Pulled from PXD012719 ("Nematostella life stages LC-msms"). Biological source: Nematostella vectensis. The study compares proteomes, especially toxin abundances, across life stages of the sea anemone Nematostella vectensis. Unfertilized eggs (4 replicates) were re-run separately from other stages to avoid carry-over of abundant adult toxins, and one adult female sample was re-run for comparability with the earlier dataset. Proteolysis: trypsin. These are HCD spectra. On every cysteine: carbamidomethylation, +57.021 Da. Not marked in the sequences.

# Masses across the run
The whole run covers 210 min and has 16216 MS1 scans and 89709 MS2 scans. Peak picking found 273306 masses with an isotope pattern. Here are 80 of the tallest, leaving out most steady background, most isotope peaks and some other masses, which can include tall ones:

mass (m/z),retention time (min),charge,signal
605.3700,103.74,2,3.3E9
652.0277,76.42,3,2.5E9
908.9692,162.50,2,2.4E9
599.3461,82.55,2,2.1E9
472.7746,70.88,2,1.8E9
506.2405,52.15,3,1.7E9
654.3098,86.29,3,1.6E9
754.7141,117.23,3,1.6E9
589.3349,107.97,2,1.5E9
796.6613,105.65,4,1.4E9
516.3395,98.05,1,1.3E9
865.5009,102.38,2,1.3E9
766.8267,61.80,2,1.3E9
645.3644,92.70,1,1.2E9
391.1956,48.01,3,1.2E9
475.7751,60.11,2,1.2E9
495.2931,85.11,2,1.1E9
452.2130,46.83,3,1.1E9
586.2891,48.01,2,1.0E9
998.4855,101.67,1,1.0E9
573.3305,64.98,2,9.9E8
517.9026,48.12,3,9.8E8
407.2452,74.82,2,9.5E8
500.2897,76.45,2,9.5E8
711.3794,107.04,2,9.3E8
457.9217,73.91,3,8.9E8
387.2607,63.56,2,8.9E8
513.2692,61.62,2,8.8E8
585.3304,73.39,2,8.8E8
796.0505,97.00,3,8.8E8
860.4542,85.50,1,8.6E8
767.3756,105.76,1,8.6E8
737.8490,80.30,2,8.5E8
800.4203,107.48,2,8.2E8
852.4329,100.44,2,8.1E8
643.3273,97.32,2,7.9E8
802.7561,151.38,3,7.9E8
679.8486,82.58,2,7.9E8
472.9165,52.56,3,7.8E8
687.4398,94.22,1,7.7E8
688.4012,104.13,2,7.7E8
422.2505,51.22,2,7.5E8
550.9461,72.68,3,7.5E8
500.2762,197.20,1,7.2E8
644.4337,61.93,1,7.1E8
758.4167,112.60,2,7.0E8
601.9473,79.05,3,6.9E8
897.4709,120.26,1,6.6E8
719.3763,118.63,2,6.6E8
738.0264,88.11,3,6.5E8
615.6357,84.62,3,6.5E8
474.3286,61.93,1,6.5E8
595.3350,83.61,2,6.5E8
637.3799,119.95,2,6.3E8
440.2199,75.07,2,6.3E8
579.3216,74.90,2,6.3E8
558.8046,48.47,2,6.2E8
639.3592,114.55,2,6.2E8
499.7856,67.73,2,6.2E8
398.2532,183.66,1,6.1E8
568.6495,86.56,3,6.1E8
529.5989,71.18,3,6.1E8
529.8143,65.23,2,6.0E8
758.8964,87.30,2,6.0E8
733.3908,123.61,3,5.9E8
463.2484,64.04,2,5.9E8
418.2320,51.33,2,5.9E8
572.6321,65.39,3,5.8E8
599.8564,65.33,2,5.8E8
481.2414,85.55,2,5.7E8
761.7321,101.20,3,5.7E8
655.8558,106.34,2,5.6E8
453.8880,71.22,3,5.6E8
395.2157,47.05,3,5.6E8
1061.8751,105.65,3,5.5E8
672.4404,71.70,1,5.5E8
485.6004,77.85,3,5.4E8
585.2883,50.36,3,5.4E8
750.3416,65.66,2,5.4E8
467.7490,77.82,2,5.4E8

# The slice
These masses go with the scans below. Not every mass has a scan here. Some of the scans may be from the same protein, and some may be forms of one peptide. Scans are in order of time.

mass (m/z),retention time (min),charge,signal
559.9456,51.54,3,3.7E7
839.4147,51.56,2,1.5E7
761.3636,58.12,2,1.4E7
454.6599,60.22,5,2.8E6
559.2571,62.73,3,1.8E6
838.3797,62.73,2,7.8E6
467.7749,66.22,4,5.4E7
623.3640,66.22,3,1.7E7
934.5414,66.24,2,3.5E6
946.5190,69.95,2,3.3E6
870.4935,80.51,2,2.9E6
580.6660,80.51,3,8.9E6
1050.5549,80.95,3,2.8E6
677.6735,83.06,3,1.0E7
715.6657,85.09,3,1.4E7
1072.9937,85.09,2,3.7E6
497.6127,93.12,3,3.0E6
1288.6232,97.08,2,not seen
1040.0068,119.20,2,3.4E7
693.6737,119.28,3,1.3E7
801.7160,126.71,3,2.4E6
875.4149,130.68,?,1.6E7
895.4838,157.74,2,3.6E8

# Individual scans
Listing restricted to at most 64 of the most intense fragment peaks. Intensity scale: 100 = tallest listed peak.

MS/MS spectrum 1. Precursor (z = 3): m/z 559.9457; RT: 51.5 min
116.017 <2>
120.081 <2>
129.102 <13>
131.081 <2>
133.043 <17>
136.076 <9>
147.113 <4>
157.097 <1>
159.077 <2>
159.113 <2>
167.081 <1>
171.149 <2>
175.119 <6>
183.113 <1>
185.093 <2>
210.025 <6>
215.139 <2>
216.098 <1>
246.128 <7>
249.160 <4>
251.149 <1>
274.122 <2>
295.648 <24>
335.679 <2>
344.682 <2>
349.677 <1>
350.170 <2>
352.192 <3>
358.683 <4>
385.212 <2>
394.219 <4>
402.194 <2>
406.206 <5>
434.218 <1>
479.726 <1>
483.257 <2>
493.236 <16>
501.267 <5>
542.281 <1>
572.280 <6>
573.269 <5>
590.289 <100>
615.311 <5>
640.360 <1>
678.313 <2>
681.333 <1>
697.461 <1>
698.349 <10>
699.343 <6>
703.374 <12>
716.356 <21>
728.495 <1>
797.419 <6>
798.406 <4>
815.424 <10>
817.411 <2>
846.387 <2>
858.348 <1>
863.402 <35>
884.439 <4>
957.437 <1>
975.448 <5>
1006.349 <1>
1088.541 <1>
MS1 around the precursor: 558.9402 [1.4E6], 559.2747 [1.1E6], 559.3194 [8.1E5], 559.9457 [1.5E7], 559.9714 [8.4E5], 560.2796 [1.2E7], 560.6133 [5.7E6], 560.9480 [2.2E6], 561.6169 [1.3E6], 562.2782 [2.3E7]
Sequence: ASDKVNTVCLPSSGSR
Reliability: 99%
Other candidates: none
Annotated peaks:
116.017 <2> <?>
120.081 <2> <?>
129.102 <13> <?>
131.081 <2> <a2>
133.043 <17> <imm C(cam)>
136.076 <9> <?>
147.113 <4> <?>
157.097 <1> <PS-CO internal>
159.077 <2> <b2>
159.113 <2> <?>
167.081 <1> <PS-H2O internal>
171.149 <2> <?>
175.119 <6> <y1>
183.113 <1> <?>
185.093 <2> <PS internal>
210.025 <6> <?>
215.139 <2> <?>
216.098 <1> <NT internal>
246.128 <7> <CL-CO internal>
249.160 <4> <?>
251.149 <1> <?>
274.122 <2> <CL internal>
295.648 <24> <y6 2+>
335.679 <2> <?>
344.682 <2> <?>
349.677 <1> <b7-H2O 2+>
350.170 <2> <b7-NH3 2+>
352.192 <3> <y7 2+>
358.683 <4> <b7 2+>
385.212 <2> <?>
394.219 <4> <?>
402.194 <2> <b4>
406.206 <5> <y4>
434.218 <1> <?>
479.726 <1> <?>
483.257 <2> <b5-H2O>
493.236 <16> <y5>
501.267 <5> <b5>
542.281 <1> <?>
572.280 <6> <y6-H2O>
573.269 <5> <y6-NH3>
590.289 <100> <y6>
615.311 <5> <b6>
640.360 <1> <?>
678.313 <2> <?>
681.333 <1> <?>
697.461 <1> <?>
698.349 <10> <b7-H2O>
699.343 <6> <?>
703.374 <12> <y7>
716.356 <21> <b7>
728.495 <1> <?>
797.419 <6> <b8-H2O>
798.406 <4> <b8-NH3>
815.424 <10> <b8>
817.411 <2> <?>
846.387 <2> <y8-NH3>
858.348 <1> <?>
863.402 <35> <y8>
884.439 <4> <?>
957.437 <1> <b9-H2O>
975.448 <5> <b9>
1006.349 <1> <?>
1088.541 <1> <b10>

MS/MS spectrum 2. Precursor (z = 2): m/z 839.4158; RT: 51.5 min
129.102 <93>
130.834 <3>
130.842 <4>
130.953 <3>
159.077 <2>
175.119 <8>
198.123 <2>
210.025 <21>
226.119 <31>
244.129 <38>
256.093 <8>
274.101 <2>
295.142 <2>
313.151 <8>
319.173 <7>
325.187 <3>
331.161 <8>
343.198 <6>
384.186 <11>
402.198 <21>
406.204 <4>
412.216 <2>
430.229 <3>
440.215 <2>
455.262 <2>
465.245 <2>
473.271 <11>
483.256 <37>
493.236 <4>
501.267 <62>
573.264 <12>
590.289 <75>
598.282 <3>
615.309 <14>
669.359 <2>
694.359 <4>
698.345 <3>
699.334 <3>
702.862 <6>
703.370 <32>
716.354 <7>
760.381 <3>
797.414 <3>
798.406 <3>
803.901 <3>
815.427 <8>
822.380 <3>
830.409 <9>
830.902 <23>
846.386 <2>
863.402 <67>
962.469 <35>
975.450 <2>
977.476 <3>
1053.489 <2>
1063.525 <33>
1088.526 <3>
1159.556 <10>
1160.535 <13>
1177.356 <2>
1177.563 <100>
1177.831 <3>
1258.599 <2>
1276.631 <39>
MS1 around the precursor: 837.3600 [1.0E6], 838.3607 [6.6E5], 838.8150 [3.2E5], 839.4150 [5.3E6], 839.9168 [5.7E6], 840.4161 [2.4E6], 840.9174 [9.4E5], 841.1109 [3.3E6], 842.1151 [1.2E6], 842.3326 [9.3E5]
Same neutral mass as scan 1, at another charge and at about the same time. Recurring here: scan 1's b8, b9, y1, y4, y5, y6, y7 and y8.
Sequence: ASDKVNTVCLPSSGSR
Reliability: 99%
Other candidates: none
Annotated peaks:
129.102 <93> <?>
130.834 <3> <?>
130.842 <4> <?>
130.953 <3> <?>
159.077 <2> <b2>
175.119 <8> <y1>
198.123 <2> <?>
210.025 <21> <?>
226.119 <31> <?>
244.129 <38> <DK internal>
256.093 <8> <b3-H2O>
274.101 <2> <b3>
295.142 <2> <?>
313.151 <8> <SDK-H2O internal>
319.173 <7> <y3>
325.187 <3> <?>
331.161 <8> <SDK internal>
343.198 <6> <DKV internal>
384.186 <11> <b4-H2O>
402.198 <21> <b4>
406.204 <4> <y4>
412.216 <2> <?>
430.229 <3> <SDKV internal>
440.215 <2> <?>
455.262 <2> <?>
465.245 <2> <?>
473.271 <11> <a5>
483.256 <37> <b5-H2O>
493.236 <4> <y5>
501.267 <62> <b5>
573.264 <12> <y6-NH3>
590.289 <75> <y6>
598.282 <3> <b6-NH3>
615.309 <14> <b6>
669.359 <2> <?>
694.359 <4> <y13-NH3 2+>
698.345 <3> <b7-H2O>
699.334 <3> <b7-NH3>
702.862 <6> <y13 2+>
703.370 <32> <y7>
716.354 <7> <b7>
760.381 <3> <y14 2+>
797.414 <3> <b8-H2O>
798.406 <3> <b8-NH3>
803.901 <3> <y15 2+>
815.427 <8> <b8>
822.380 <3> <?>
830.409 <9> <prec-H2O 2+>
830.902 <23> <prec-NH3 2+>
846.386 <2> <y8-NH3>
863.402 <67> <y8>
962.469 <35> <y9>
975.450 <2> <b9>
977.476 <3> <?>
1053.489 <2> <?>
1063.525 <33> <y10>
1088.526 <3> <?>
1159.556 <10> <y11-H2O>
1160.535 <13> <y11-NH3>
1177.356 <2> <?>
1177.563 <100> <y11>
1177.831 <3> <?>
1258.599 <2> <?>
1276.631 <39> <y12>

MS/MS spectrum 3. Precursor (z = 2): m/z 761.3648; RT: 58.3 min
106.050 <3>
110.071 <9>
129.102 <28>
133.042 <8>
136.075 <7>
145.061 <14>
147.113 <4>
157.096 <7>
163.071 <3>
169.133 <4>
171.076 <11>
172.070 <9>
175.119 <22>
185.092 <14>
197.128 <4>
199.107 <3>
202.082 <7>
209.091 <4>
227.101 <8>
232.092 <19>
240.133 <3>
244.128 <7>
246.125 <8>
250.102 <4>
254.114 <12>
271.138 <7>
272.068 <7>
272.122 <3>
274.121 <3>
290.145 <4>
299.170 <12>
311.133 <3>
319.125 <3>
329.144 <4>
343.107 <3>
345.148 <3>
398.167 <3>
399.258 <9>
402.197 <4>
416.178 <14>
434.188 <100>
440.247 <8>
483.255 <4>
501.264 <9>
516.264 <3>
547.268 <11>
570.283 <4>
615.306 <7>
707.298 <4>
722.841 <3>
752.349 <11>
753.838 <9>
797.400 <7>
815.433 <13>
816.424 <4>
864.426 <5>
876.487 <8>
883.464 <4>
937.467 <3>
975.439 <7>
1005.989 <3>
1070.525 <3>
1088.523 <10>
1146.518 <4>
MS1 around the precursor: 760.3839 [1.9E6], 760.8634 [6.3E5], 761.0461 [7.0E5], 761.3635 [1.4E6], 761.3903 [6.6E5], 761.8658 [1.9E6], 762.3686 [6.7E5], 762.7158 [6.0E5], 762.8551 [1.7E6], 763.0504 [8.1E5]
Against scan 1, the neutral mass is about 156.10 Da lighter. Recurring here: scan 1's b4, b5, b6, b9 and b10. Shifted by that mass: scan 1's y4 to 250.10 (y3 here), y6 to 434.19 (y5 here), y7 to 547.27 (y6 here), y8 to 707.30 (y7 here).
Sequence: ASDKVNTVCLPSSGS
Reliability: 99%
Other candidates: none
Annotated peaks:
106.050 <3> <y1>
110.071 <9> <?>
129.102 <28> <?>
133.042 <8> <imm C(cam)>
136.075 <7> <?>
145.061 <14> <y2-H2O>
147.113 <4> <?>
157.096 <7> <PS-CO internal>
163.071 <3> <y2>
169.133 <4> <?>
171.076 <11> <?>
172.070 <9> <?>
175.119 <22> <?>
185.092 <14> <PS internal>
197.128 <4> <?>
199.107 <3> <?>
202.082 <7> <?>
209.091 <4> <?>
227.101 <8> <?>
232.092 <19> <y3-H2O>
240.133 <3> <?>
244.128 <7> <DK internal>
246.125 <8> <CL-CO internal>
250.102 <4> <y3>
254.114 <12> <PSS-H2O internal>
271.138 <7> <?>
272.068 <7> <?>
272.122 <3> <PSS internal>
274.121 <3> <CL internal>
290.145 <4> <?>
299.170 <12> <?>
311.133 <3> <?>
319.125 <3> <y4-H2O>
329.144 <4> <PSSG internal>
343.107 <3> <?>
345.148 <3> <?>
398.167 <3> <?>
399.258 <9> <?>
402.197 <4> <b4>
416.178 <14> <y5-H2O>
434.188 <100> <y5>
440.247 <8> <?>
483.255 <4> <b5-H2O>
501.264 <9> <b5>
516.264 <3> <?>
547.268 <11> <y6>
570.283 <4> <?>
615.306 <7> <b6>
707.298 <4> <y7>
722.841 <3> <?>
752.349 <11> <prec-H2O 2+>
753.838 <9> <?>
797.400 <7> <b8-H2O>
815.433 <13> <?>
816.424 <4> <?>
864.426 <5> <?>
876.487 <8> <?>
883.464 <4> <?>
937.467 <3> <?>
975.439 <7> <b9>
1005.989 <3> <?>
1070.525 <3> <b10-H2O>
1088.523 <10> <b10>
1146.518 <4> <?>

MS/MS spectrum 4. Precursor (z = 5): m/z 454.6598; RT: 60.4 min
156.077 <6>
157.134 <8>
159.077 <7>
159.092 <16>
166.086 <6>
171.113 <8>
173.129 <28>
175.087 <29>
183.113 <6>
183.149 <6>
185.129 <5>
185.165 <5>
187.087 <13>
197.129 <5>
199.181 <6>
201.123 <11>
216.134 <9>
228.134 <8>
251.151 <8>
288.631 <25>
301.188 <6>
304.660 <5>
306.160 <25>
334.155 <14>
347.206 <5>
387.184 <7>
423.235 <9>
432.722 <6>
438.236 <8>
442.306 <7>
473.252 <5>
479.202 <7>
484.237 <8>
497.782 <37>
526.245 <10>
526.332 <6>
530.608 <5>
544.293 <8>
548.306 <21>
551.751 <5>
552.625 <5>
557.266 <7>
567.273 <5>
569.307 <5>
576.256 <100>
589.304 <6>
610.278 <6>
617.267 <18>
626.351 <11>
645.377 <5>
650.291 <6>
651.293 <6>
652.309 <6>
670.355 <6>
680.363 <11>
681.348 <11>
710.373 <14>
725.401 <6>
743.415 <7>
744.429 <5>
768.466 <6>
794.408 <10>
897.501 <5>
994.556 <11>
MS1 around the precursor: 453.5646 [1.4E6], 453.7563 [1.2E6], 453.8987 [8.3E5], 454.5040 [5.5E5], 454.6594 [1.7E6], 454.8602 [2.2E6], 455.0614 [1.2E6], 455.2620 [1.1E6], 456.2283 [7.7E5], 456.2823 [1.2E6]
Sequence: HLKNDIALLQLHEPVKASDK
Reliability: 30%
Other candidates: none
Annotated peaks:
156.077 <6> <?>
157.134 <8> <?>
159.077 <7> <?>
159.092 <16> <?>
166.086 <6> <y3-H2O 2+>
171.113 <8> <?>
173.129 <28> <?>
175.087 <29> <y3 2+>
183.113 <6> <?>
183.149 <6> <?>
185.129 <5> <?>
185.165 <5> <?>
187.087 <13> <?>
197.129 <5> <?>
199.181 <6> <?>
201.123 <11> <?>
216.134 <9> <?>
228.134 <8> <?>
251.151 <8> <b2>
288.631 <25> <?>
301.188 <6> <?>
304.660 <5> <b5 2+>
306.160 <25> <?>
334.155 <14> <?>
347.206 <5> <?>
387.184 <7> <?>
423.235 <9> <?>
432.722 <6> <?>
438.236 <8> <?>
442.306 <7> <?>
473.252 <5> <?>
479.202 <7> <?>
484.237 <8> <?>
497.782 <37> <?>
526.245 <10> <?>
526.332 <6> <?>
530.608 <5> <?>
544.293 <8> <?>
548.306 <21> <y5>
551.751 <5> <?>
552.625 <5> <?>
557.266 <7> <?>
567.273 <5> <?>
569.307 <5> <?>
576.256 <100> <?>
589.304 <6> <?>
610.278 <6> <?>
617.267 <18> <?>
626.351 <11> <?>
645.377 <5> <?>
650.291 <6> <?>
651.293 <6> <?>
652.309 <6> <?>
670.355 <6> <?>
680.363 <11> <?>
681.348 <11> <?>
710.373 <14> <?>
725.401 <6> <?>
743.415 <7> <?>
744.429 <5> <y7>
768.466 <6> <?>
794.408 <10> <?>
897.501 <5> <?>
994.556 <11> <?>

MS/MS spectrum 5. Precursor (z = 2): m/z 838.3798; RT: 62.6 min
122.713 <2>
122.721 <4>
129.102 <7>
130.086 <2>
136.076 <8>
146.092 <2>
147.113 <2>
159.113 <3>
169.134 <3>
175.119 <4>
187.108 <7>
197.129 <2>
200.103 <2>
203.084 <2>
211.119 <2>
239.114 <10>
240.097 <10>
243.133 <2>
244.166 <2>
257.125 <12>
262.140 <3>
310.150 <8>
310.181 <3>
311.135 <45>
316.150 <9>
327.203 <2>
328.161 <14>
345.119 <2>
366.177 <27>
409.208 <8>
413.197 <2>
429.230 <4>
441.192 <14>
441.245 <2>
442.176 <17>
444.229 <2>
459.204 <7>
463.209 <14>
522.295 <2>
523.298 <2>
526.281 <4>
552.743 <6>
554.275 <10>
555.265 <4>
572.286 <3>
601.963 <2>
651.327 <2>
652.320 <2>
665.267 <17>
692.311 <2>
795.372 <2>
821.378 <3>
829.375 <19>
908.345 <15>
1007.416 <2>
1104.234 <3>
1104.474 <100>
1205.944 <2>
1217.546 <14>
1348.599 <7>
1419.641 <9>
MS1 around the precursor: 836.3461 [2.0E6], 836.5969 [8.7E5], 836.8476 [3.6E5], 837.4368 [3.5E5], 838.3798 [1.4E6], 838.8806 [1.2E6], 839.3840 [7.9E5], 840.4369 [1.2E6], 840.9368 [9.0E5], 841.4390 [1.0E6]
Sequence: QQAMLPVAGDSDCQR
Reliability: 99%
Other candidates: none
Annotated peaks:
122.713 <2> <?>
122.721 <4> <?>
129.102 <7> <?>
130.086 <2> <?>
136.076 <8> <?>
146.092 <2> <?>
147.113 <2> <?>
159.113 <3> <?>
169.134 <3> <PV-CO internal>
175.119 <4> <y1>
187.108 <7> <?>
197.129 <2> <PV internal>
200.103 <2> <QA internal>
203.084 <2> <AM internal>
211.119 <2> <?>
239.114 <10> <b2-H2O>
240.097 <10> <b2-NH3>
243.133 <2> <?>
244.166 <2> <?>
257.125 <12> <b2>
262.140 <3> <?>
310.150 <8> <b3-H2O>
310.181 <3> <?>
311.135 <45> <b3-NH3>
316.150 <9> <?>
327.203 <2> <?>
328.161 <14> <b3>
345.119 <2> <?>
366.177 <27> <?>
409.208 <8> <?>
413.197 <2> <?>
429.230 <4> <?>
441.192 <14> <b4-H2O>
441.245 <2> <?>
442.176 <17> <b4-NH3>
444.229 <2> <QAML internal>
459.204 <7> <b4>
463.209 <14> <y3>
522.295 <2> <?>
523.298 <2> <?>
526.281 <4> <?>
552.743 <6> <y10 2+>
554.275 <10> <b5-H2O>
555.265 <4> <b5-NH3>
572.286 <3> <b5>
601.963 <2> <?>
651.327 <2> <b6-H2O>
652.320 <2> <?>
665.267 <17> <y5>
692.311 <2> <?>
795.372 <2> <?>
821.378 <3> <?>
829.375 <19> <prec-H2O 2+>
908.345 <15> <y8>
1007.416 <2> <y9>
1104.234 <3> <?>
1104.474 <100> <y10>
1205.944 <2> <?>
1217.546 <14> <y11>
1348.599 <7> <y12>
1419.641 <9> <y13>

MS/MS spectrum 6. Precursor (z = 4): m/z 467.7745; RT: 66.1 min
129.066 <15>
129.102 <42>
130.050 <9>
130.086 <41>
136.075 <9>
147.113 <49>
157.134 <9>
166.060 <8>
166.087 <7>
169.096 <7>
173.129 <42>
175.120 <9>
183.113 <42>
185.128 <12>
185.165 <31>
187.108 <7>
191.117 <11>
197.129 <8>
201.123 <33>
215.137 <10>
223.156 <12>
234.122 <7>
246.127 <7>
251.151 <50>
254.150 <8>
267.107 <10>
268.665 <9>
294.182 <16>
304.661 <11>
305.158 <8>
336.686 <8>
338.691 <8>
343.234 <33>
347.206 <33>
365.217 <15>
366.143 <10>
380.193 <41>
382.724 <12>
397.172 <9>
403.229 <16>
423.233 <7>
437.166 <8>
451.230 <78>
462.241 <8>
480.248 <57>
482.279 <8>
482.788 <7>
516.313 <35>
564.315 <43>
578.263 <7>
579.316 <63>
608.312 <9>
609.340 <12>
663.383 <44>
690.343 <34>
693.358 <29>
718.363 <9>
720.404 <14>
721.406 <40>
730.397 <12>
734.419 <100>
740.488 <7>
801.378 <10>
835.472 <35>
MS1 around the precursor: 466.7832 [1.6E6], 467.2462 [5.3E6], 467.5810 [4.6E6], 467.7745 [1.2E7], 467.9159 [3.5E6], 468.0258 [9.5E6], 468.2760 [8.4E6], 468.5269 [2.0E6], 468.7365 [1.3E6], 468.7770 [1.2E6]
Sequence: HLKNDIALLQLHEPVK
Reliability: 90%
Other candidates: none
Annotated peaks:
129.066 <15> <?>
129.102 <42> <y1-H2O>
130.050 <9> <?>
130.086 <41> <y1-NH3>
136.075 <9> <?>
147.113 <49> <y1>
157.134 <9> <?>
166.060 <8> <?>
166.087 <7> <?>
169.096 <7> <?>
173.129 <42> <?>
175.120 <9> <?>
183.113 <42> <?>
185.128 <12> <?>
185.165 <31> <?>
187.108 <7> <?>
191.117 <11> <?>
197.129 <8> <?>
201.123 <33> <?>
215.137 <10> <?>
223.156 <12> <a2>
234.122 <7> <?>
246.127 <7> <?>
251.151 <50> <b2>
254.150 <8> <?>
267.107 <10> <?>
268.665 <9> <?>
294.182 <16> <?>
304.661 <11> <b5 2+>
305.158 <8> <?>
336.686 <8> <?>
338.691 <8> <?>
343.234 <33> <y3>
347.206 <33> <?>
365.217 <15> <?>
366.143 <10> <?>
380.193 <41> <?>
382.724 <12> <?>
397.172 <9> <?>
403.229 <16> <?>
423.233 <7> <?>
437.166 <8> <?>
451.230 <78> <?>
462.241 <8> <?>
480.248 <57> <?>
482.279 <8> <y8 2+>
482.788 <7> <?>
516.313 <35> <?>
564.315 <43> <?>
578.263 <7> <?>
579.316 <63> <?>
608.312 <9> <b5>
609.340 <12> <y5>
663.383 <44> <?>
690.343 <34> <?>
693.358 <29> <?>
718.363 <9> <?>
720.404 <14> <?>
721.406 <40> <b6>
730.397 <12> <?>
734.419 <100> <?>
740.488 <7> <?>
801.378 <10> <?>
835.472 <35> <?>

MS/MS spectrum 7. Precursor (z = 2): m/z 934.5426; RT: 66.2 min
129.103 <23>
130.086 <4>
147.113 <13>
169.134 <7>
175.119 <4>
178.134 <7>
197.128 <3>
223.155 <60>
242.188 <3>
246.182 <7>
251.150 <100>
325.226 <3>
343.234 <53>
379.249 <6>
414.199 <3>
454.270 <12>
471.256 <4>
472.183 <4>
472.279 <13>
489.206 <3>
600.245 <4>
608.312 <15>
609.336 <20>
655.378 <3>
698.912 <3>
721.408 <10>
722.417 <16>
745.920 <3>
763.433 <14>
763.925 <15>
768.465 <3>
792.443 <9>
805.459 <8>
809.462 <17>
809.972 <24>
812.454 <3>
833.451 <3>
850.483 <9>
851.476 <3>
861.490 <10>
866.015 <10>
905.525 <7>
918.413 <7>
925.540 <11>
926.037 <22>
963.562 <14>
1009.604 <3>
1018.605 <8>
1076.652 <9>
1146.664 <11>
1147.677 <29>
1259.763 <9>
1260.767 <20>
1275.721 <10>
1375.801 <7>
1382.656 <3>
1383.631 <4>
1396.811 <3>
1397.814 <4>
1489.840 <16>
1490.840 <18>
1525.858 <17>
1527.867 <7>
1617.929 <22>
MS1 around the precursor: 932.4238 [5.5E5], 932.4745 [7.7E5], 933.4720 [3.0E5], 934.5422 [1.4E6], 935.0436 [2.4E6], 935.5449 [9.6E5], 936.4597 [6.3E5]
The same neutral mass as scan 6, at another charge and at about the same time. Shared peaks include that scan's b2, b5, b6, y1, y3 and y5.
Sequence: HLKNDIALLQLHEPVK
Reliability: 99%
Other candidates: none
Annotated peaks:
129.103 <23> <y1-H2O>
130.086 <4> <y1-NH3>
147.113 <13> <y1>
169.134 <7> <PV-CO internal>
175.119 <4> <?>
178.134 <7> <?>
197.128 <3> <PV internal>
223.155 <60> <a2>
242.188 <3> <LK internal>
246.182 <7> <y2>
251.150 <100> <b2>
325.226 <3> <y3-H2O>
343.234 <53> <y3>
379.249 <6> <b3>
414.199 <3> <NDIA internal>
454.270 <12> <y4-H2O>
471.256 <4> <LKND internal>
472.183 <4> <?>
472.279 <13> <y4>
489.206 <3> <?>
600.245 <4> <?>
608.312 <15> <b5>
609.336 <20> <y5>
655.378 <3> <?>
698.912 <3> <b12 2+>
721.408 <10> <b6>
722.417 <16> <y6>
745.920 <3> <?>
763.433 <14> <b13 2+>
763.925 <15> <?>
768.465 <3> <?>
792.443 <9> <b7>
805.459 <8> <?>
809.462 <17> <y14 2+>
809.972 <24> <?>
812.454 <3> <?>
833.451 <3> <y7-NH3>
850.483 <9> <y7>
851.476 <3> <?>
861.490 <10> <b15 2+>
866.015 <10> <y15 2+>
905.525 <7> <b8>
918.413 <7> <?>
925.540 <11> <prec-H2O 2+>
926.037 <22> <prec-NH3 2+>
963.562 <14> <y8>
1009.604 <3> <?>
1018.605 <8> <b9>
1076.652 <9> <y9>
1146.664 <11> <b10>
1147.677 <29> <y10>
1259.763 <9> <b11>
1260.767 <20> <y11>
1275.721 <10> <?>
1375.801 <7> <y12>
1382.656 <3> <?>
1383.631 <4> <?>
1396.811 <3> <b12>
1397.814 <4> <b12 M+1>
1489.840 <16> <y13>
1490.840 <18> <y13 M+1>
1525.858 <17> <b13>
1527.867 <7> <?>
1617.929 <22> <y14>

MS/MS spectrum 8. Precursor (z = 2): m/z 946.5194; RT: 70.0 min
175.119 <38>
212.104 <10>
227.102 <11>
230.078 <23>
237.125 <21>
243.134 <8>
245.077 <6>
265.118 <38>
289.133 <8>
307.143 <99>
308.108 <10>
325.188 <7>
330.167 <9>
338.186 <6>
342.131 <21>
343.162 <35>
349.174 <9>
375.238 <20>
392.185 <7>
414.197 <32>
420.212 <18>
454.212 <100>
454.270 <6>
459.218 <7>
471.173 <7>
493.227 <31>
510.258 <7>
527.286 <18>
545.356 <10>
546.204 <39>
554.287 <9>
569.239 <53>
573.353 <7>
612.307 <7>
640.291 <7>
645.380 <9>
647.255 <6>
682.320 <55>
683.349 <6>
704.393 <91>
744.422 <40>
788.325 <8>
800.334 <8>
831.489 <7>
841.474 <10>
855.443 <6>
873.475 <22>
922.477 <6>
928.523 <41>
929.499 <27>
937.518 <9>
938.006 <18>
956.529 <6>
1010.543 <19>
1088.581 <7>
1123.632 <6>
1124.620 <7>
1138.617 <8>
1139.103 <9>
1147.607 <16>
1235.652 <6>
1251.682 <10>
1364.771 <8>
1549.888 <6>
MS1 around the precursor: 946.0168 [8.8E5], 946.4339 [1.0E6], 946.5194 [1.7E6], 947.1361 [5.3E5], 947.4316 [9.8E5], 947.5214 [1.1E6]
Sequence: NDIALLQLHEPVKASDK isolated at M+1
Reliability: 99%
Other candidates: none
Annotated peaks:
175.119 <38> <?>
212.104 <10> <?>
227.102 <11> <?>
230.078 <23> <b2>
237.125 <21> <?>
243.134 <8> <?>
245.077 <6> <?>
265.118 <38> <?>
289.133 <8> <?>
307.143 <99> <?>
308.108 <10> <?>
325.188 <7> <?>
330.167 <9> <?>
338.186 <6> <?>
342.131 <21> <?>
343.162 <35> <b3>
349.174 <9> <y3>
375.238 <20> <?>
392.185 <7> <?>
414.197 <32> <b4>
420.212 <18> <y4>
454.212 <100> <?>
454.270 <6> <EPVK internal>
459.218 <7> <?>
471.173 <7> <?>
493.227 <31> <?>
510.258 <7> <b5-NH3>
527.286 <18> <b5>
545.356 <10> <?>
546.204 <39> <?>
554.287 <9> <?>
569.239 <53> <?>
573.353 <7> <?>
612.307 <7> <?>
640.291 <7> <?>
645.380 <9> <?>
647.255 <6> <?>
682.320 <55> <?>
683.349 <6> <?>
704.393 <91> <?>
744.422 <40> <y7>
788.325 <8> <?>
800.334 <8> <?>
831.489 <7> <y15 2+>
841.474 <10> <?>
855.443 <6> <y8-H2O>
873.475 <22> <y8>
922.477 <6> <?>
928.523 <41> <?>
929.499 <27> <?>
937.518 <9> <prec-NH3 2+>
938.006 <18> <?>
956.529 <6> <?>
1010.543 <19> <y9>
1088.581 <7> <?>
1123.632 <6> <y10>
1124.620 <7> <?>
1138.617 <8> <?>
1139.103 <9> <?>
1147.607 <16> <b10>
1235.652 <6> <?>
1251.682 <10> <y11>
1364.771 <8> <y12>
1549.888 <6> <?>

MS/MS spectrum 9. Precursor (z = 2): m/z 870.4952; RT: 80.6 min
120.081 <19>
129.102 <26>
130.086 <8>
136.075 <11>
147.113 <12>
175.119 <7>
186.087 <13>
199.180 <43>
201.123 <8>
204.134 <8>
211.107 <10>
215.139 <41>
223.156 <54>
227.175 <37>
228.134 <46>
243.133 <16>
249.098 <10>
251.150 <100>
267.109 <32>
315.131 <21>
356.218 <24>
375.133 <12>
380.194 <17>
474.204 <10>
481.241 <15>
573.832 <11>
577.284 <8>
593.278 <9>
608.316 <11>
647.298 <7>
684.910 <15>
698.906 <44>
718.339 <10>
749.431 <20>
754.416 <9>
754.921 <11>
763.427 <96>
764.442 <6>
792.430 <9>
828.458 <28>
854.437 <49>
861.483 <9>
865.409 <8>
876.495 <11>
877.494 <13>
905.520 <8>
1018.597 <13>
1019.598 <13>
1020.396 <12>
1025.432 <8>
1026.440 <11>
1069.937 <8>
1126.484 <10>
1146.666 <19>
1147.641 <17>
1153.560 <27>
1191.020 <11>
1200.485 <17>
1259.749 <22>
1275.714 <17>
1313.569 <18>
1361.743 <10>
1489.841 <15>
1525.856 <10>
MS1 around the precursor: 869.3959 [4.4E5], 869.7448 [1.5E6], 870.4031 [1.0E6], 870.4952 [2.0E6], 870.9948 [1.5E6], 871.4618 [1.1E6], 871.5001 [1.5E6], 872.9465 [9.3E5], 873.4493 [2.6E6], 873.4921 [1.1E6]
Compared with scan 6, the neutral mass is about 128.09 Da lighter. Recurring here: scan 6's b2 and b5. Moved by the same mass: scan 6's y3 to 215.14 (y2 here), y5 to 481.24 (y4 here).
Sequence: HLKNDIALLQLHEPV
Reliability: 99%
Other candidates: none
Annotated peaks:
120.081 <19> <?>
129.102 <26> <?>
130.086 <8> <?>
136.075 <11> <?>
147.113 <12> <?>
175.119 <7> <?>
186.087 <13> <?>
199.180 <43> <LL-CO internal>
201.123 <8> <?>
204.134 <8> <?>
211.107 <10> <?>
215.139 <41> <y2>
223.156 <54> <a2>
227.175 <37> <LL internal>
228.134 <46> <?>
243.133 <16> <?>
249.098 <10> <HE-H2O internal>
251.150 <100> <b2>
267.109 <32> <HE internal>
315.131 <21> <?>
356.218 <24> <?>
375.133 <12> <?>
380.194 <17> <LHE internal>
474.204 <10> <?>
481.241 <15> <y4>
573.832 <11> <b10 2+>
577.284 <8> <?>
593.278 <9> <?>
608.316 <11> <b5>
647.298 <7> <?>
684.910 <15> <?>
698.906 <44> <b12 2+>
718.339 <10> <?>
749.431 <20> <?>
754.416 <9> <b13-H2O 2+>
754.921 <11> <b13-NH3 2+>
763.427 <96> <b13 2+>
764.442 <6> <a7>
792.430 <9> <b7>
828.458 <28> <?>
854.437 <49> <?>
861.483 <9> <prec-H2O 2+>
865.409 <8> <?>
876.495 <11> <?>
877.494 <13> <?>
905.520 <8> <b8>
1018.597 <13> <b9>
1019.598 <13> <y9>
1020.396 <12> <?>
1025.432 <8> <?>
1026.440 <11> <?>
1069.937 <8> <?>
1126.484 <10> <?>
1146.666 <19> <b10>
1147.641 <17> <?>
1153.560 <27> <?>
1191.020 <11> <?>
1200.485 <17> <?>
1259.749 <22> <b11>
1275.714 <17> <?>
1313.569 <18> <?>
1361.743 <10> <y12>
1489.841 <15> <y13>
1525.856 <10> <b13>

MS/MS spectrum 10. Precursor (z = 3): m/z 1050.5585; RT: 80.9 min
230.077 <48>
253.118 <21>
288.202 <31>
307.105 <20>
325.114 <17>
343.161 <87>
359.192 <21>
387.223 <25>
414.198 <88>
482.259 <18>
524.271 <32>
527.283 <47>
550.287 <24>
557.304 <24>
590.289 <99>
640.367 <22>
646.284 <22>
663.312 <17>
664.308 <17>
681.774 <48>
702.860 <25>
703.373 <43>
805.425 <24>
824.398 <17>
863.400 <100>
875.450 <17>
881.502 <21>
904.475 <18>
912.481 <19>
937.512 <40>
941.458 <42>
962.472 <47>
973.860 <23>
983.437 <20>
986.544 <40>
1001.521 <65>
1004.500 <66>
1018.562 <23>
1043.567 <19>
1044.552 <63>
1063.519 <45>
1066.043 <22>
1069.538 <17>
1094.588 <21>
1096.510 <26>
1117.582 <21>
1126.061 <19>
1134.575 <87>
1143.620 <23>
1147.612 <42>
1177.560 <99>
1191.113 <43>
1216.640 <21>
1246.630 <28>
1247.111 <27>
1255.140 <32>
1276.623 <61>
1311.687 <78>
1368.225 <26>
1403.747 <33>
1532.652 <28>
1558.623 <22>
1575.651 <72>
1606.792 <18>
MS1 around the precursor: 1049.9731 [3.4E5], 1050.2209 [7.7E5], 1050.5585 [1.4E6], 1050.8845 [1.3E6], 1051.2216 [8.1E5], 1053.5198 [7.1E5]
Sequence: NDIALLQLHEPVKASDKVNTVCLPSSGSR isolated at M+1
Reliability: 99%
Other candidates: none
Annotated peaks:
230.077 <48> <b2>
253.118 <21> <?>
288.202 <31> <?>
307.105 <20> <?>
325.114 <17> <?>
343.161 <87> <b3>
359.192 <21> <?>
387.223 <25> <?>
414.198 <88> <b4>
482.259 <18> <?>
524.271 <32> <?>
527.283 <47> <b5>
550.287 <24> <?>
557.304 <24> <?>
590.289 <99> <y6>
640.367 <22> <b6>
646.284 <22> <?>
663.312 <17> <?>
664.308 <17> <?>
681.774 <48> <?>
702.860 <25> <y13 2+>
703.373 <43> <y7>
805.425 <24> <?>
824.398 <17> <?>
863.400 <100> <y8>
875.450 <17> <?>
881.502 <21> <b8>
904.475 <18> <?>
912.481 <19> <?>
937.512 <40> <?>
941.458 <42> <?>
962.472 <47> <y9>
973.860 <23> <y27 3+>
983.437 <20> <?>
986.544 <40> <b18 2+>
1001.521 <65> <y19 2+>
1004.500 <66> <?>
1018.562 <23> <b9>
1043.567 <19> <b19 2+>
1044.552 <63> <?>
1063.519 <45> <y10>
1066.043 <22> <y20 2+>
1069.538 <17> <?>
1094.588 <21> <?>
1096.510 <26> <?>
1117.582 <21> <?>
1126.061 <19> <y21-NH3 2+>
1134.575 <87> <y21 2+>
1143.620 <23> <b21 2+>
1147.612 <42> <b10>
1177.560 <99> <y11>
1191.113 <43> <y22 2+>
1216.640 <21> <?>
1246.630 <28> <y23-NH3 2+>
1247.111 <27> <?>
1255.140 <32> <y23 2+>
1276.623 <61> <y12>
1311.687 <78> <y24 2+>
1368.225 <26> <y25 2+>
1403.747 <33> <y26 2+>
1532.652 <28> <?>
1558.623 <22> <?>
1575.651 <72> <?>
1606.792 <18> <y15>

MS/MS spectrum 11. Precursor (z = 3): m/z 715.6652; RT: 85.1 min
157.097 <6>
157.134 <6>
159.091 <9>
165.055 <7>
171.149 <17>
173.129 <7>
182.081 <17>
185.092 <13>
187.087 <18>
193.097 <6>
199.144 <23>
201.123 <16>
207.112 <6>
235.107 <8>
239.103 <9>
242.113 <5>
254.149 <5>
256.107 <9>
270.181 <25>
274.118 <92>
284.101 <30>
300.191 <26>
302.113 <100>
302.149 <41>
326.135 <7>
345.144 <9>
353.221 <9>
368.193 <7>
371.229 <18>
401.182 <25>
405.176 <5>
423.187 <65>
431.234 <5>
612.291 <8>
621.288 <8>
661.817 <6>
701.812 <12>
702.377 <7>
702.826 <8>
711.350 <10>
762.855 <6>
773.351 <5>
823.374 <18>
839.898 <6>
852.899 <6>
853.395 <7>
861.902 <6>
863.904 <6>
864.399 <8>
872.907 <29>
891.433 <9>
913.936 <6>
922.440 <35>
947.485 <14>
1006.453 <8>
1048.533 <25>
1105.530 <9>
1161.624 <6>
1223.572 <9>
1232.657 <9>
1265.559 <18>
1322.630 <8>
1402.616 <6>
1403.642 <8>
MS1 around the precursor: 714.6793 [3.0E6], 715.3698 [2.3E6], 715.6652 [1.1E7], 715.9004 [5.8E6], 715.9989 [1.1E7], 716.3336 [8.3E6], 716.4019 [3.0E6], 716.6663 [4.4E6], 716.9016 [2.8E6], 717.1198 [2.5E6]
Sequence: DWVVTAAHCVDRNPTPSGY
Reliability: 99%
Other candidates: none
Annotated peaks:
157.097 <6> <PS-CO internal>
157.134 <6> <?>
159.091 <9> <imm W>
165.055 <7> <?>
171.149 <17> <VV-CO internal>
173.129 <7> <VT-CO internal>
182.081 <17> <y1>
185.092 <13> <PS internal>
187.087 <18> <?>
193.097 <6> <?>
199.144 <23> <VV internal>
201.123 <16> <VT internal>
207.112 <6> <?>
235.107 <8> <?>
239.103 <9> <y2>
242.113 <5> <PSG internal>
254.149 <5> <?>
256.107 <9> <?>
270.181 <25> <?>
274.118 <92> <a2>
284.101 <30> <b2-H2O>
300.191 <26> <VVT internal>
302.113 <100> <b2>
302.149 <41> <?>
326.135 <7> <y3>
345.144 <9> <?>
353.221 <9> <?>
368.193 <7> <?>
371.229 <18> <VVTA internal>
401.182 <25> <b3>
405.176 <5> <y4-H2O>
423.187 <65> <y4>
431.234 <5> <?>
612.291 <8> <?>
621.288 <8> <y6>
661.817 <6> <?>
701.812 <12> <y12 2+>
702.377 <7> <?>
702.826 <8> <?>
711.350 <10> <?>
762.855 <6> <b13 2+>
773.351 <5> <?>
823.374 <18> <y15 2+>
839.898 <6> <?>
852.899 <6> <b15-H2O 2+>
853.395 <7> <b15-NH3 2+>
861.902 <6> <b15 2+>
863.904 <6> <y16-H2O 2+>
864.399 <8> <y16-NH3 2+>
872.907 <29> <y16 2+>
891.433 <9> <y8>
913.936 <6> <y17-NH3 2+>
922.440 <35> <y17 2+>
947.485 <14> <?>
1006.453 <8> <y9>
1048.533 <25> <?>
1105.530 <9> <y10>
1161.624 <6> <?>
1223.572 <9> <?>
1232.657 <9> <?>
1265.559 <18> <y11>
1322.630 <8> <?>
1402.616 <6> <y12>
1403.642 <8> <?>

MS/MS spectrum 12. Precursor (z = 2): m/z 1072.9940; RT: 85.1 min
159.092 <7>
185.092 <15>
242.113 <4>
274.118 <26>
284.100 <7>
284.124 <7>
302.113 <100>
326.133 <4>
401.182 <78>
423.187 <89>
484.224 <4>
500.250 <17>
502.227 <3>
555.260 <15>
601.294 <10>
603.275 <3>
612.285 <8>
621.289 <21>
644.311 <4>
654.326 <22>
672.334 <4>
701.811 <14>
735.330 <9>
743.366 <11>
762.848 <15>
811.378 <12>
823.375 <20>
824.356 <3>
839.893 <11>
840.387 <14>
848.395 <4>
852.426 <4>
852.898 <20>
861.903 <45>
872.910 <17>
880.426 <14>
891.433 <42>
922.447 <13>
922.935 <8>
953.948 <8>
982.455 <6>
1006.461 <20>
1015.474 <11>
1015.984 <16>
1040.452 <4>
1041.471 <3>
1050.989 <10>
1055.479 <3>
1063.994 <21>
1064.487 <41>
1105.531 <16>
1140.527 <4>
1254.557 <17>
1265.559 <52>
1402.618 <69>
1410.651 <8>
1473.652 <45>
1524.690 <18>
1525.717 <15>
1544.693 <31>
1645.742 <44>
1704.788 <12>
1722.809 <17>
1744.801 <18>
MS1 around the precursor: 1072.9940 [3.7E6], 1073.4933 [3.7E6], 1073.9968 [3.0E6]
Same neutral mass as scan 11, in a different charge state and at about the same time. The peaks in common include that scan's y9, y10, y11, y12, y12 2+, y15 2+, y16 2+ and y17 2+.
Sequence: DWVVTAAHCVDRNPTPSGY
Reliability: 99%
Other candidates: none
Annotated peaks:
159.092 <7> <imm W>
185.092 <15> <PS internal>
242.113 <4> <PSG internal>
274.118 <26> <a2>
284.100 <7> <b2-H2O>
284.124 <7> <?>
302.113 <100> <b2>
326.133 <4> <y3>
401.182 <78> <b3>
423.187 <89> <y4>
484.224 <4> <?>
500.250 <17> <b4>
502.227 <3> <?>
555.260 <15> <?>
601.294 <10> <b5>
603.275 <3> <y6-H2O>
612.285 <8> <?>
621.289 <21> <y6>
644.311 <4> <?>
654.326 <22> <b6-H2O>
672.334 <4> <b6>
701.811 <14> <y12 2+>
735.330 <9> <y7>
743.366 <11> <b7>
762.848 <15> <b13 2+>
811.378 <12> <b14 2+>
823.375 <20> <y15 2+>
824.356 <3> <?>
839.893 <11> <?>
840.387 <14> <?>
848.395 <4> <?>
852.426 <4> <?>
852.898 <20> <b15-H2O 2+>
861.903 <45> <b15 2+>
872.910 <17> <y16 2+>
880.426 <14> <b8>
891.433 <42> <y8>
922.447 <13> <y17 2+>
922.935 <8> <?>
953.948 <8> <b17 2+>
982.455 <6> <b18 2+>
1006.461 <20> <y9>
1015.474 <11> <y18 2+>
1015.984 <16> <y18 2+ M+1>
1040.452 <4> <b9>
1041.471 <3> <?>
1050.989 <10> <?>
1055.479 <3> <?>
1063.994 <21> <prec-H2O 2+>
1064.487 <41> <prec-NH3 2+>
1105.531 <16> <y10>
1140.527 <4> <?>
1254.557 <17> <b11>
1265.559 <52> <y11>
1402.618 <69> <y12>
1410.651 <8> <b12>
1473.652 <45> <y13>
1524.690 <18> <b13>
1525.717 <15> <?>
1544.693 <31> <y14>
1645.742 <44> <y15>
1704.788 <12> <b15-H2O>
1722.809 <17> <b15>
1744.801 <18> <y16>

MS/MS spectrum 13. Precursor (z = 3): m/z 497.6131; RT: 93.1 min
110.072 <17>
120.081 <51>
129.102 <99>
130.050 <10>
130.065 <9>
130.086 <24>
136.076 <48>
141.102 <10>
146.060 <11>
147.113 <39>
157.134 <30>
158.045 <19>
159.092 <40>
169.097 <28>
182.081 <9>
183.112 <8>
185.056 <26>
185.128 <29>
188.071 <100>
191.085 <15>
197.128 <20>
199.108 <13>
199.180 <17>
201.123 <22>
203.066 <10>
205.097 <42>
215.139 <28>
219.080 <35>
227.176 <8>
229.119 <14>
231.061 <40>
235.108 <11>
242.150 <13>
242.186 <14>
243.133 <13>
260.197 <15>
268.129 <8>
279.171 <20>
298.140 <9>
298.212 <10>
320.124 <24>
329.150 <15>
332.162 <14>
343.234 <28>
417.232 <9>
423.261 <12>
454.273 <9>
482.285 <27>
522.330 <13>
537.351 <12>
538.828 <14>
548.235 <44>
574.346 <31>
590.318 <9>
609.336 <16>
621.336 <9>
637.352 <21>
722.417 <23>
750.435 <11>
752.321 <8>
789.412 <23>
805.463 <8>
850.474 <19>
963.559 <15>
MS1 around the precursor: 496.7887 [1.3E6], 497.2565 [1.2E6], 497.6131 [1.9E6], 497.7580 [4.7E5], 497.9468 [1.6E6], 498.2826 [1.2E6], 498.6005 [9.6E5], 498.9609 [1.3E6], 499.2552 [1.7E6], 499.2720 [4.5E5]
Against scan 6, this peptide measures about 377.25 Da lighter. Recurring here: that scan's y1, y3, y5 and y8 2+. Shifted by that mass: scan 6's b5 to 231.06 (b2 here).
Sequence: N[Deamidated]DIALLQLHEPVK
Reliability: 98%
Other candidates: none
Annotated peaks:
110.072 <17> <imm H>
120.081 <51> <?>
129.102 <99> <y1-H2O>
130.050 <10> <?>
130.065 <9> <?>
130.086 <24> <y1-NH3>
136.076 <48> <?>
141.102 <10> <?>
146.060 <11> <?>
147.113 <39> <y1>
157.134 <30> <?>
158.045 <19> <?>
159.092 <40> <?>
169.097 <28> <?>
182.081 <9> <?>
183.112 <8> <?>
185.056 <26> <?>
185.128 <29> <?>
188.071 <100> <?>
191.085 <15> <?>
197.128 <20> <?>
199.108 <13> <?>
199.180 <17> <?>
201.123 <22> <?>
203.066 <10> <a2>
205.097 <42> <?>
215.139 <28> <?>
219.080 <35> <?>
227.176 <8> <?>
229.119 <14> <?>
231.061 <40> <b2>
235.108 <11> <?>
242.150 <13> <?>
242.186 <14> <?>
243.133 <13> <?>
260.197 <15> <?>
268.129 <8> <?>
279.171 <20> <?>
298.140 <9> <?>
298.212 <10> <IAL internal>
320.124 <24> <?>
329.150 <15> <?>
332.162 <14> <?>
343.234 <28> <y3>
417.232 <9> <y7-NH3 2+>
423.261 <12> <?>
454.273 <9> <?>
482.285 <27> <y8 2+>
522.330 <13> <?>
537.351 <12> <?>
538.828 <14> <y9 2+>
548.235 <44> <?>
574.346 <31> <y10 2+>
590.318 <9> <?>
609.336 <16> <y5>
621.336 <9> <?>
637.352 <21> <?>
722.417 <23> <y6>
750.435 <11> <?>
752.321 <8> <?>
789.412 <23> <?>
805.463 <8> <?>
850.474 <19> <y7>
963.559 <15> <y8>

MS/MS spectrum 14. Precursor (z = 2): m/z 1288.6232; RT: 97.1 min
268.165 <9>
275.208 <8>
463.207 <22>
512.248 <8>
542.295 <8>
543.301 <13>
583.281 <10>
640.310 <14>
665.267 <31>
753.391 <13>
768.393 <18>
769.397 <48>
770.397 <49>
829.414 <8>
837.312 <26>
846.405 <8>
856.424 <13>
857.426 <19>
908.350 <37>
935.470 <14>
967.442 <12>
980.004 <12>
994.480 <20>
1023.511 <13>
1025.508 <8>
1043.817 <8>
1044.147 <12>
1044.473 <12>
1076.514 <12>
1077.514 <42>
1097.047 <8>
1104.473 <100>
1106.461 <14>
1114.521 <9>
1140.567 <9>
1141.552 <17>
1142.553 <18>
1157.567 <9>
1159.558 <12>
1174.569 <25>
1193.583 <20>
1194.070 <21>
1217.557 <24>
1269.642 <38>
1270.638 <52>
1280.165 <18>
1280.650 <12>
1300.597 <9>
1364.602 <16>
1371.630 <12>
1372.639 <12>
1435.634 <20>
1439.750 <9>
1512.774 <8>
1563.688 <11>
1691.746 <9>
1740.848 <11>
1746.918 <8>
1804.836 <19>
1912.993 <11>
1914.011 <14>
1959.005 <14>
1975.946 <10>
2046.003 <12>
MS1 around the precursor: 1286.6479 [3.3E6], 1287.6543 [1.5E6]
Sequence: TVGGGSAAGILQQAM[Oxidation]LPVAGDSDCQR isolated at M+1
Reliability: 99%
Other candidates: none
Annotated peaks:
268.165 <9> <PVA internal>
275.208 <8> <?>
463.207 <22> <y3>
512.248 <8> <b7-H2O>
542.295 <8> <?>
543.301 <13> <?>
583.281 <10> <b8-H2O>
640.310 <14> <b9-H2O>
665.267 <31> <y5>
753.391 <13> <b10-H2O>
768.393 <18> <?>
769.397 <48> <?>
770.397 <49> <?>
829.414 <8> <?>
837.312 <26> <y7>
846.405 <8> <?>
856.424 <13> <?>
857.426 <19> <?>
908.350 <37> <y8>
935.470 <14> <?>
967.442 <12> <?>
980.004 <12> <?>
994.480 <20> <?>
1023.511 <13> <?>
1025.508 <8> <?>
1043.817 <8> <?>
1044.147 <12> <?>
1044.473 <12> <?>
1076.514 <12> <?>
1077.514 <42> <?>
1097.047 <8> <?>
1104.473 <100> <y10>
1106.461 <14> <?>
1114.521 <9> <?>
1140.567 <9> <?>
1141.552 <17> <?>
1142.553 <18> <?>
1157.567 <9> <?>
1159.558 <12> <y23 2+>
1174.569 <25> <?>
1193.583 <20> <?>
1194.070 <21> <?>
1217.557 <24> <y11>
1269.642 <38> <?>
1270.638 <52> <?>
1280.165 <18> <?>
1280.650 <12> <?>
1300.597 <9> <y12-CH4SO>
1364.602 <16> <y12>
1371.630 <12> <y13-CH4SO>
1372.639 <12> <y13-CH4SO M+1>
1435.634 <20> <y13>
1439.750 <9> <?>
1512.774 <8> <?>
1563.688 <11> <y14>
1691.746 <9> <y15>
1740.848 <11> <?>
1746.918 <8> <?>
1804.836 <19> <y16>
1912.993 <11> <?>
1914.011 <14> <?>
1959.005 <14> <?>
1975.946 <10> <?>
2046.003 <12> <y19>

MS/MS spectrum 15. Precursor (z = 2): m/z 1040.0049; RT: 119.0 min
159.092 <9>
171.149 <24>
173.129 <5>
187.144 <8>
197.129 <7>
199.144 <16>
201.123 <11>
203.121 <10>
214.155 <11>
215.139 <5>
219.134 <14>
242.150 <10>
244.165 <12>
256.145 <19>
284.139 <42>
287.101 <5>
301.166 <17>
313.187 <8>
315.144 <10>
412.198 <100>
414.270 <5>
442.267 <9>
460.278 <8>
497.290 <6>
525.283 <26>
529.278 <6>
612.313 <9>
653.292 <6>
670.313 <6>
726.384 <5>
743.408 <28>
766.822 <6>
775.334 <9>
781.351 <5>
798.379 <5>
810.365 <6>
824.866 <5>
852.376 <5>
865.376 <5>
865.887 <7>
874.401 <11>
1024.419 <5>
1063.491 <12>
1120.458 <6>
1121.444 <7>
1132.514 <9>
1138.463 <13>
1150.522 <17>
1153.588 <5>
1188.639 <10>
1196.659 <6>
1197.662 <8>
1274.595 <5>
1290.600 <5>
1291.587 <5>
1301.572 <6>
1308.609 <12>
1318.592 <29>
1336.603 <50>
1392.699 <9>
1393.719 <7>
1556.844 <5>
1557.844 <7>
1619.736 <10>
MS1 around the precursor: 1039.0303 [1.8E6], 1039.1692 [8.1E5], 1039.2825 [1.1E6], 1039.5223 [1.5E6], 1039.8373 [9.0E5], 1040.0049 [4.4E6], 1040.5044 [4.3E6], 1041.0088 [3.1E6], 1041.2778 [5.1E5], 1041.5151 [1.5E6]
Sequence: VVNGDNAQQHSWPWQISL
Reliability: 99%
Other candidates: none
Annotated peaks:
159.092 <9> <imm W>
171.149 <24> <a2>
173.129 <5> <?>
187.144 <8> <?>
197.129 <7> <?>
199.144 <16> <b2>
201.123 <11> <y2-H2O>
203.121 <10> <?>
214.155 <11> <QI-CO internal>
215.139 <5> <?>
219.134 <14> <y2>
242.150 <10> <QI internal>
244.165 <12> <?>
256.145 <19> <WP-CO internal>
284.139 <42> <WP internal>
287.101 <5> <NGD internal>
301.166 <17> <?>
313.187 <8> <b3>
315.144 <10> <WQ internal>
412.198 <100> <PWQ internal>
414.270 <5> <?>
442.267 <9> <y4-H2O>
460.278 <8> <y4>
497.290 <6> <?>
525.283 <26> <PWQI internal>
529.278 <6> <?>
612.313 <9> <PWQIS internal>
653.292 <6> <b7-NH3>
670.313 <6> <b7>
726.384 <5> <y6-NH3>
743.408 <28> <y6>
766.822 <6> <?>
775.334 <9> <?>
781.351 <5> <b8-NH3>
798.379 <5> <b8>
810.365 <6> <b14 2+>
824.866 <5> <?>
852.376 <5> <?>
865.376 <5> <?>
865.887 <7> <b15-NH3 2+>
874.401 <11> <b15 2+>
1024.419 <5> <?>
1063.491 <12> <b10>
1120.458 <6> <?>
1121.444 <7> <?>
1132.514 <9> <b11-H2O>
1138.463 <13> <?>
1150.522 <17> <b11>
1153.588 <5> <y9>
1188.639 <10> <?>
1196.659 <6> <?>
1197.662 <8> <?>
1274.595 <5> <?>
1290.600 <5> <?>
1291.587 <5> <?>
1301.572 <6> <?>
1308.609 <12> <a12>
1318.592 <29> <b12-H2O>
1336.603 <50> <b12>
1392.699 <9> <?>
1393.719 <7> <?>
1556.844 <5> <?>
1557.844 <7> <?>
1619.736 <10> <b14>

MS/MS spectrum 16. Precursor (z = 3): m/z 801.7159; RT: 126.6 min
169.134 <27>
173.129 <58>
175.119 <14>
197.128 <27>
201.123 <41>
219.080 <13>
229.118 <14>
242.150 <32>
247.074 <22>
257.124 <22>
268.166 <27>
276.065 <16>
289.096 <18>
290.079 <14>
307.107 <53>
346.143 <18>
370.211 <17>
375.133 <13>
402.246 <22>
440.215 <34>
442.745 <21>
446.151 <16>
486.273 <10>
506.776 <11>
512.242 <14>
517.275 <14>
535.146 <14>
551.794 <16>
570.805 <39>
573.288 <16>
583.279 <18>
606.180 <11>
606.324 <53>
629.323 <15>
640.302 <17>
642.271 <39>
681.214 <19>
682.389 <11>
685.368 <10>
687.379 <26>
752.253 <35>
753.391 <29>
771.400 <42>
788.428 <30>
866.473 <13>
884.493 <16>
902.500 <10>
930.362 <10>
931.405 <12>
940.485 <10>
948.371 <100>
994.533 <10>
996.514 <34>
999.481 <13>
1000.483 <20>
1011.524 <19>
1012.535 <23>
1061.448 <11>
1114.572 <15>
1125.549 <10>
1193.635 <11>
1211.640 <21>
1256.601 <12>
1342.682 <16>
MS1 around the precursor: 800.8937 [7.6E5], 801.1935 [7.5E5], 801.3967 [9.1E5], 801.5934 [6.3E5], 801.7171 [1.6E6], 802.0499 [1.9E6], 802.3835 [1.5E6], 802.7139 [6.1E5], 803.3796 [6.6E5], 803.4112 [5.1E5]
Sequence: TVGGGSAAGILQQAMLPVAGDSDCQ
Reliability: 90%
Other candidates: none
Annotated peaks:
169.134 <27> <PV-CO internal>
173.129 <58> <a2>
175.119 <14> <?>
197.128 <27> <PV internal>
201.123 <41> <b2>
219.080 <13> <?>
229.118 <14> <?>
242.150 <32> <LQ internal>
247.074 <22> <?>
257.124 <22> <QQ internal>
268.166 <27> <PVA internal>
276.065 <16> <DC internal>
289.096 <18> <y2-H2O>
290.079 <14> <y2-NH3>
307.107 <53> <y2>
346.143 <18> <?>
370.211 <17> <LQQ internal>
375.133 <13> <?>
402.246 <22> <?>
440.215 <34> <PVAGD internal>
442.745 <21> <?>
446.151 <16> <?>
486.273 <10> <?>
506.776 <11> <?>
512.242 <14> <b7-H2O>
517.275 <14> <?>
535.146 <14> <?>
551.794 <16> <?>
570.805 <39> <?>
573.288 <16> <?>
583.279 <18> <b8-H2O>
606.180 <11> <y5-H2O>
606.324 <53> <?>
629.323 <15> <?>
640.302 <17> <b9-H2O>
642.271 <39> <?>
681.214 <19> <y6>
682.389 <11> <?>
685.368 <10> <?>
687.379 <26> <?>
752.253 <35> <y7>
753.391 <29> <b10-H2O>
771.400 <42> <b10>
788.428 <30> <?>
866.473 <13> <b11-H2O>
884.493 <16> <b11>
902.500 <10> <?>
930.362 <10> <y9-H2O>
931.405 <12> <?>
940.485 <10> <?>
948.371 <100> <y9>
994.533 <10> <b12-H2O>
996.514 <34> <?>
999.481 <13> <?>
1000.483 <20> <?>
1011.524 <19> <?>
1012.535 <23> <b12>
1061.448 <11> <y10>
1114.572 <15> <?>
1125.549 <10> <?>
1193.635 <11> <b14-H2O>
1211.640 <21> <b14>
1256.601 <12> <?>
1342.682 <16> <b15>

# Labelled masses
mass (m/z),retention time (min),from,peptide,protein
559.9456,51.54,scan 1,ASDKVNTVCLPSSGSR,Peptidase S1 domain-containing protein (A7S5Y0)
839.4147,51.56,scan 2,ASDKVNTVCLPSSGSR,Peptidase S1 domain-containing protein (A7S5Y0)
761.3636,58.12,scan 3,ASDKVNTVCLPSSGS,Peptidase S1 domain-containing protein (A7S5Y0)
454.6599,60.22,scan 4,HLKNDIALLQLHEPVKASDK (only a guess),"Peptidase S1 domain-containing protein (A7S5Y0), if the peptide is right"
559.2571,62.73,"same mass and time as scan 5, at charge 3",QQAMLPVAGDSDCQR,Peptidase S1 domain-containing protein (A7S5Y0)
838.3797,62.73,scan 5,QQAMLPVAGDSDCQR,Peptidase S1 domain-containing protein (A7S5Y0)
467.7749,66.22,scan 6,HLKNDIALLQLHEPVK,Peptidase S1 domain-containing protein (A7S5Y0)
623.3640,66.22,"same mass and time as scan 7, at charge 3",HLKNDIALLQLHEPVK,Peptidase S1 domain-containing protein (A7S5Y0)
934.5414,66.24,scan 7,HLKNDIALLQLHEPVK,Peptidase S1 domain-containing protein (A7S5Y0)
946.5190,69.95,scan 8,NDIALLQLHEPVKASDK isolated at M+1,Peptidase S1 domain-containing protein (A7S5Y0)
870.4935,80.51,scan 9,HLKNDIALLQLHEPV,Peptidase S1 domain-containing protein (A7S5Y0)
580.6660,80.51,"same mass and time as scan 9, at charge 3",HLKNDIALLQLHEPV,Peptidase S1 domain-containing protein (A7S5Y0)
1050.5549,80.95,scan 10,NDIALLQLHEPVKASDKVNTVCLPSSGSR isolated at M+1,Peptidase S1 domain-containing protein (A7S5Y0)
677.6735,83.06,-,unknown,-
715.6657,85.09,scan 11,DWVVTAAHCVDRNPTPSGY,Peptidase S1 domain-containing protein (A7S5Y0)
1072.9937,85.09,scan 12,DWVVTAAHCVDRNPTPSGY,Peptidase S1 domain-containing protein (A7S5Y0)
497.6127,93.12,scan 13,N[Deamidated]DIALLQLHEPVK,Peptidase S1 domain-containing protein (A7S5Y0)
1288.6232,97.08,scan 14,TVGGGSAAGILQQAM[Oxidation]LPVAGDSDCQR isolated at M+1,Peptidase S1 domain-containing protein (A7S5Y0)
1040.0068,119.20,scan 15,VVNGDNAQQHSWPWQISL,Peptidase S1 domain-containing protein (A7S5Y0)
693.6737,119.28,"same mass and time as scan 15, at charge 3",VVNGDNAQQHSWPWQISL,Peptidase S1 domain-containing protein (A7S5Y0)
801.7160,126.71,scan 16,TVGGGSAAGILQQAMLPVAGDSDCQ,Peptidase S1 domain-containing protein (A7S5Y0)
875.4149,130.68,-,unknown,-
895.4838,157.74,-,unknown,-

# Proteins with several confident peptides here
- Scans 1, 2, 3, 5, 6, 7, 8, 9, 10, 11, 12, 13, 14, 15 and 16: 12 peptides of Peptidase S1 domain-containing protein (NEMVEDRAFT_v1g105779, A7S5Y0). These scans cover residues 2-19, 35-53, 87-118 and 133-158 of its 249 residues. Scan 4 may belong here too.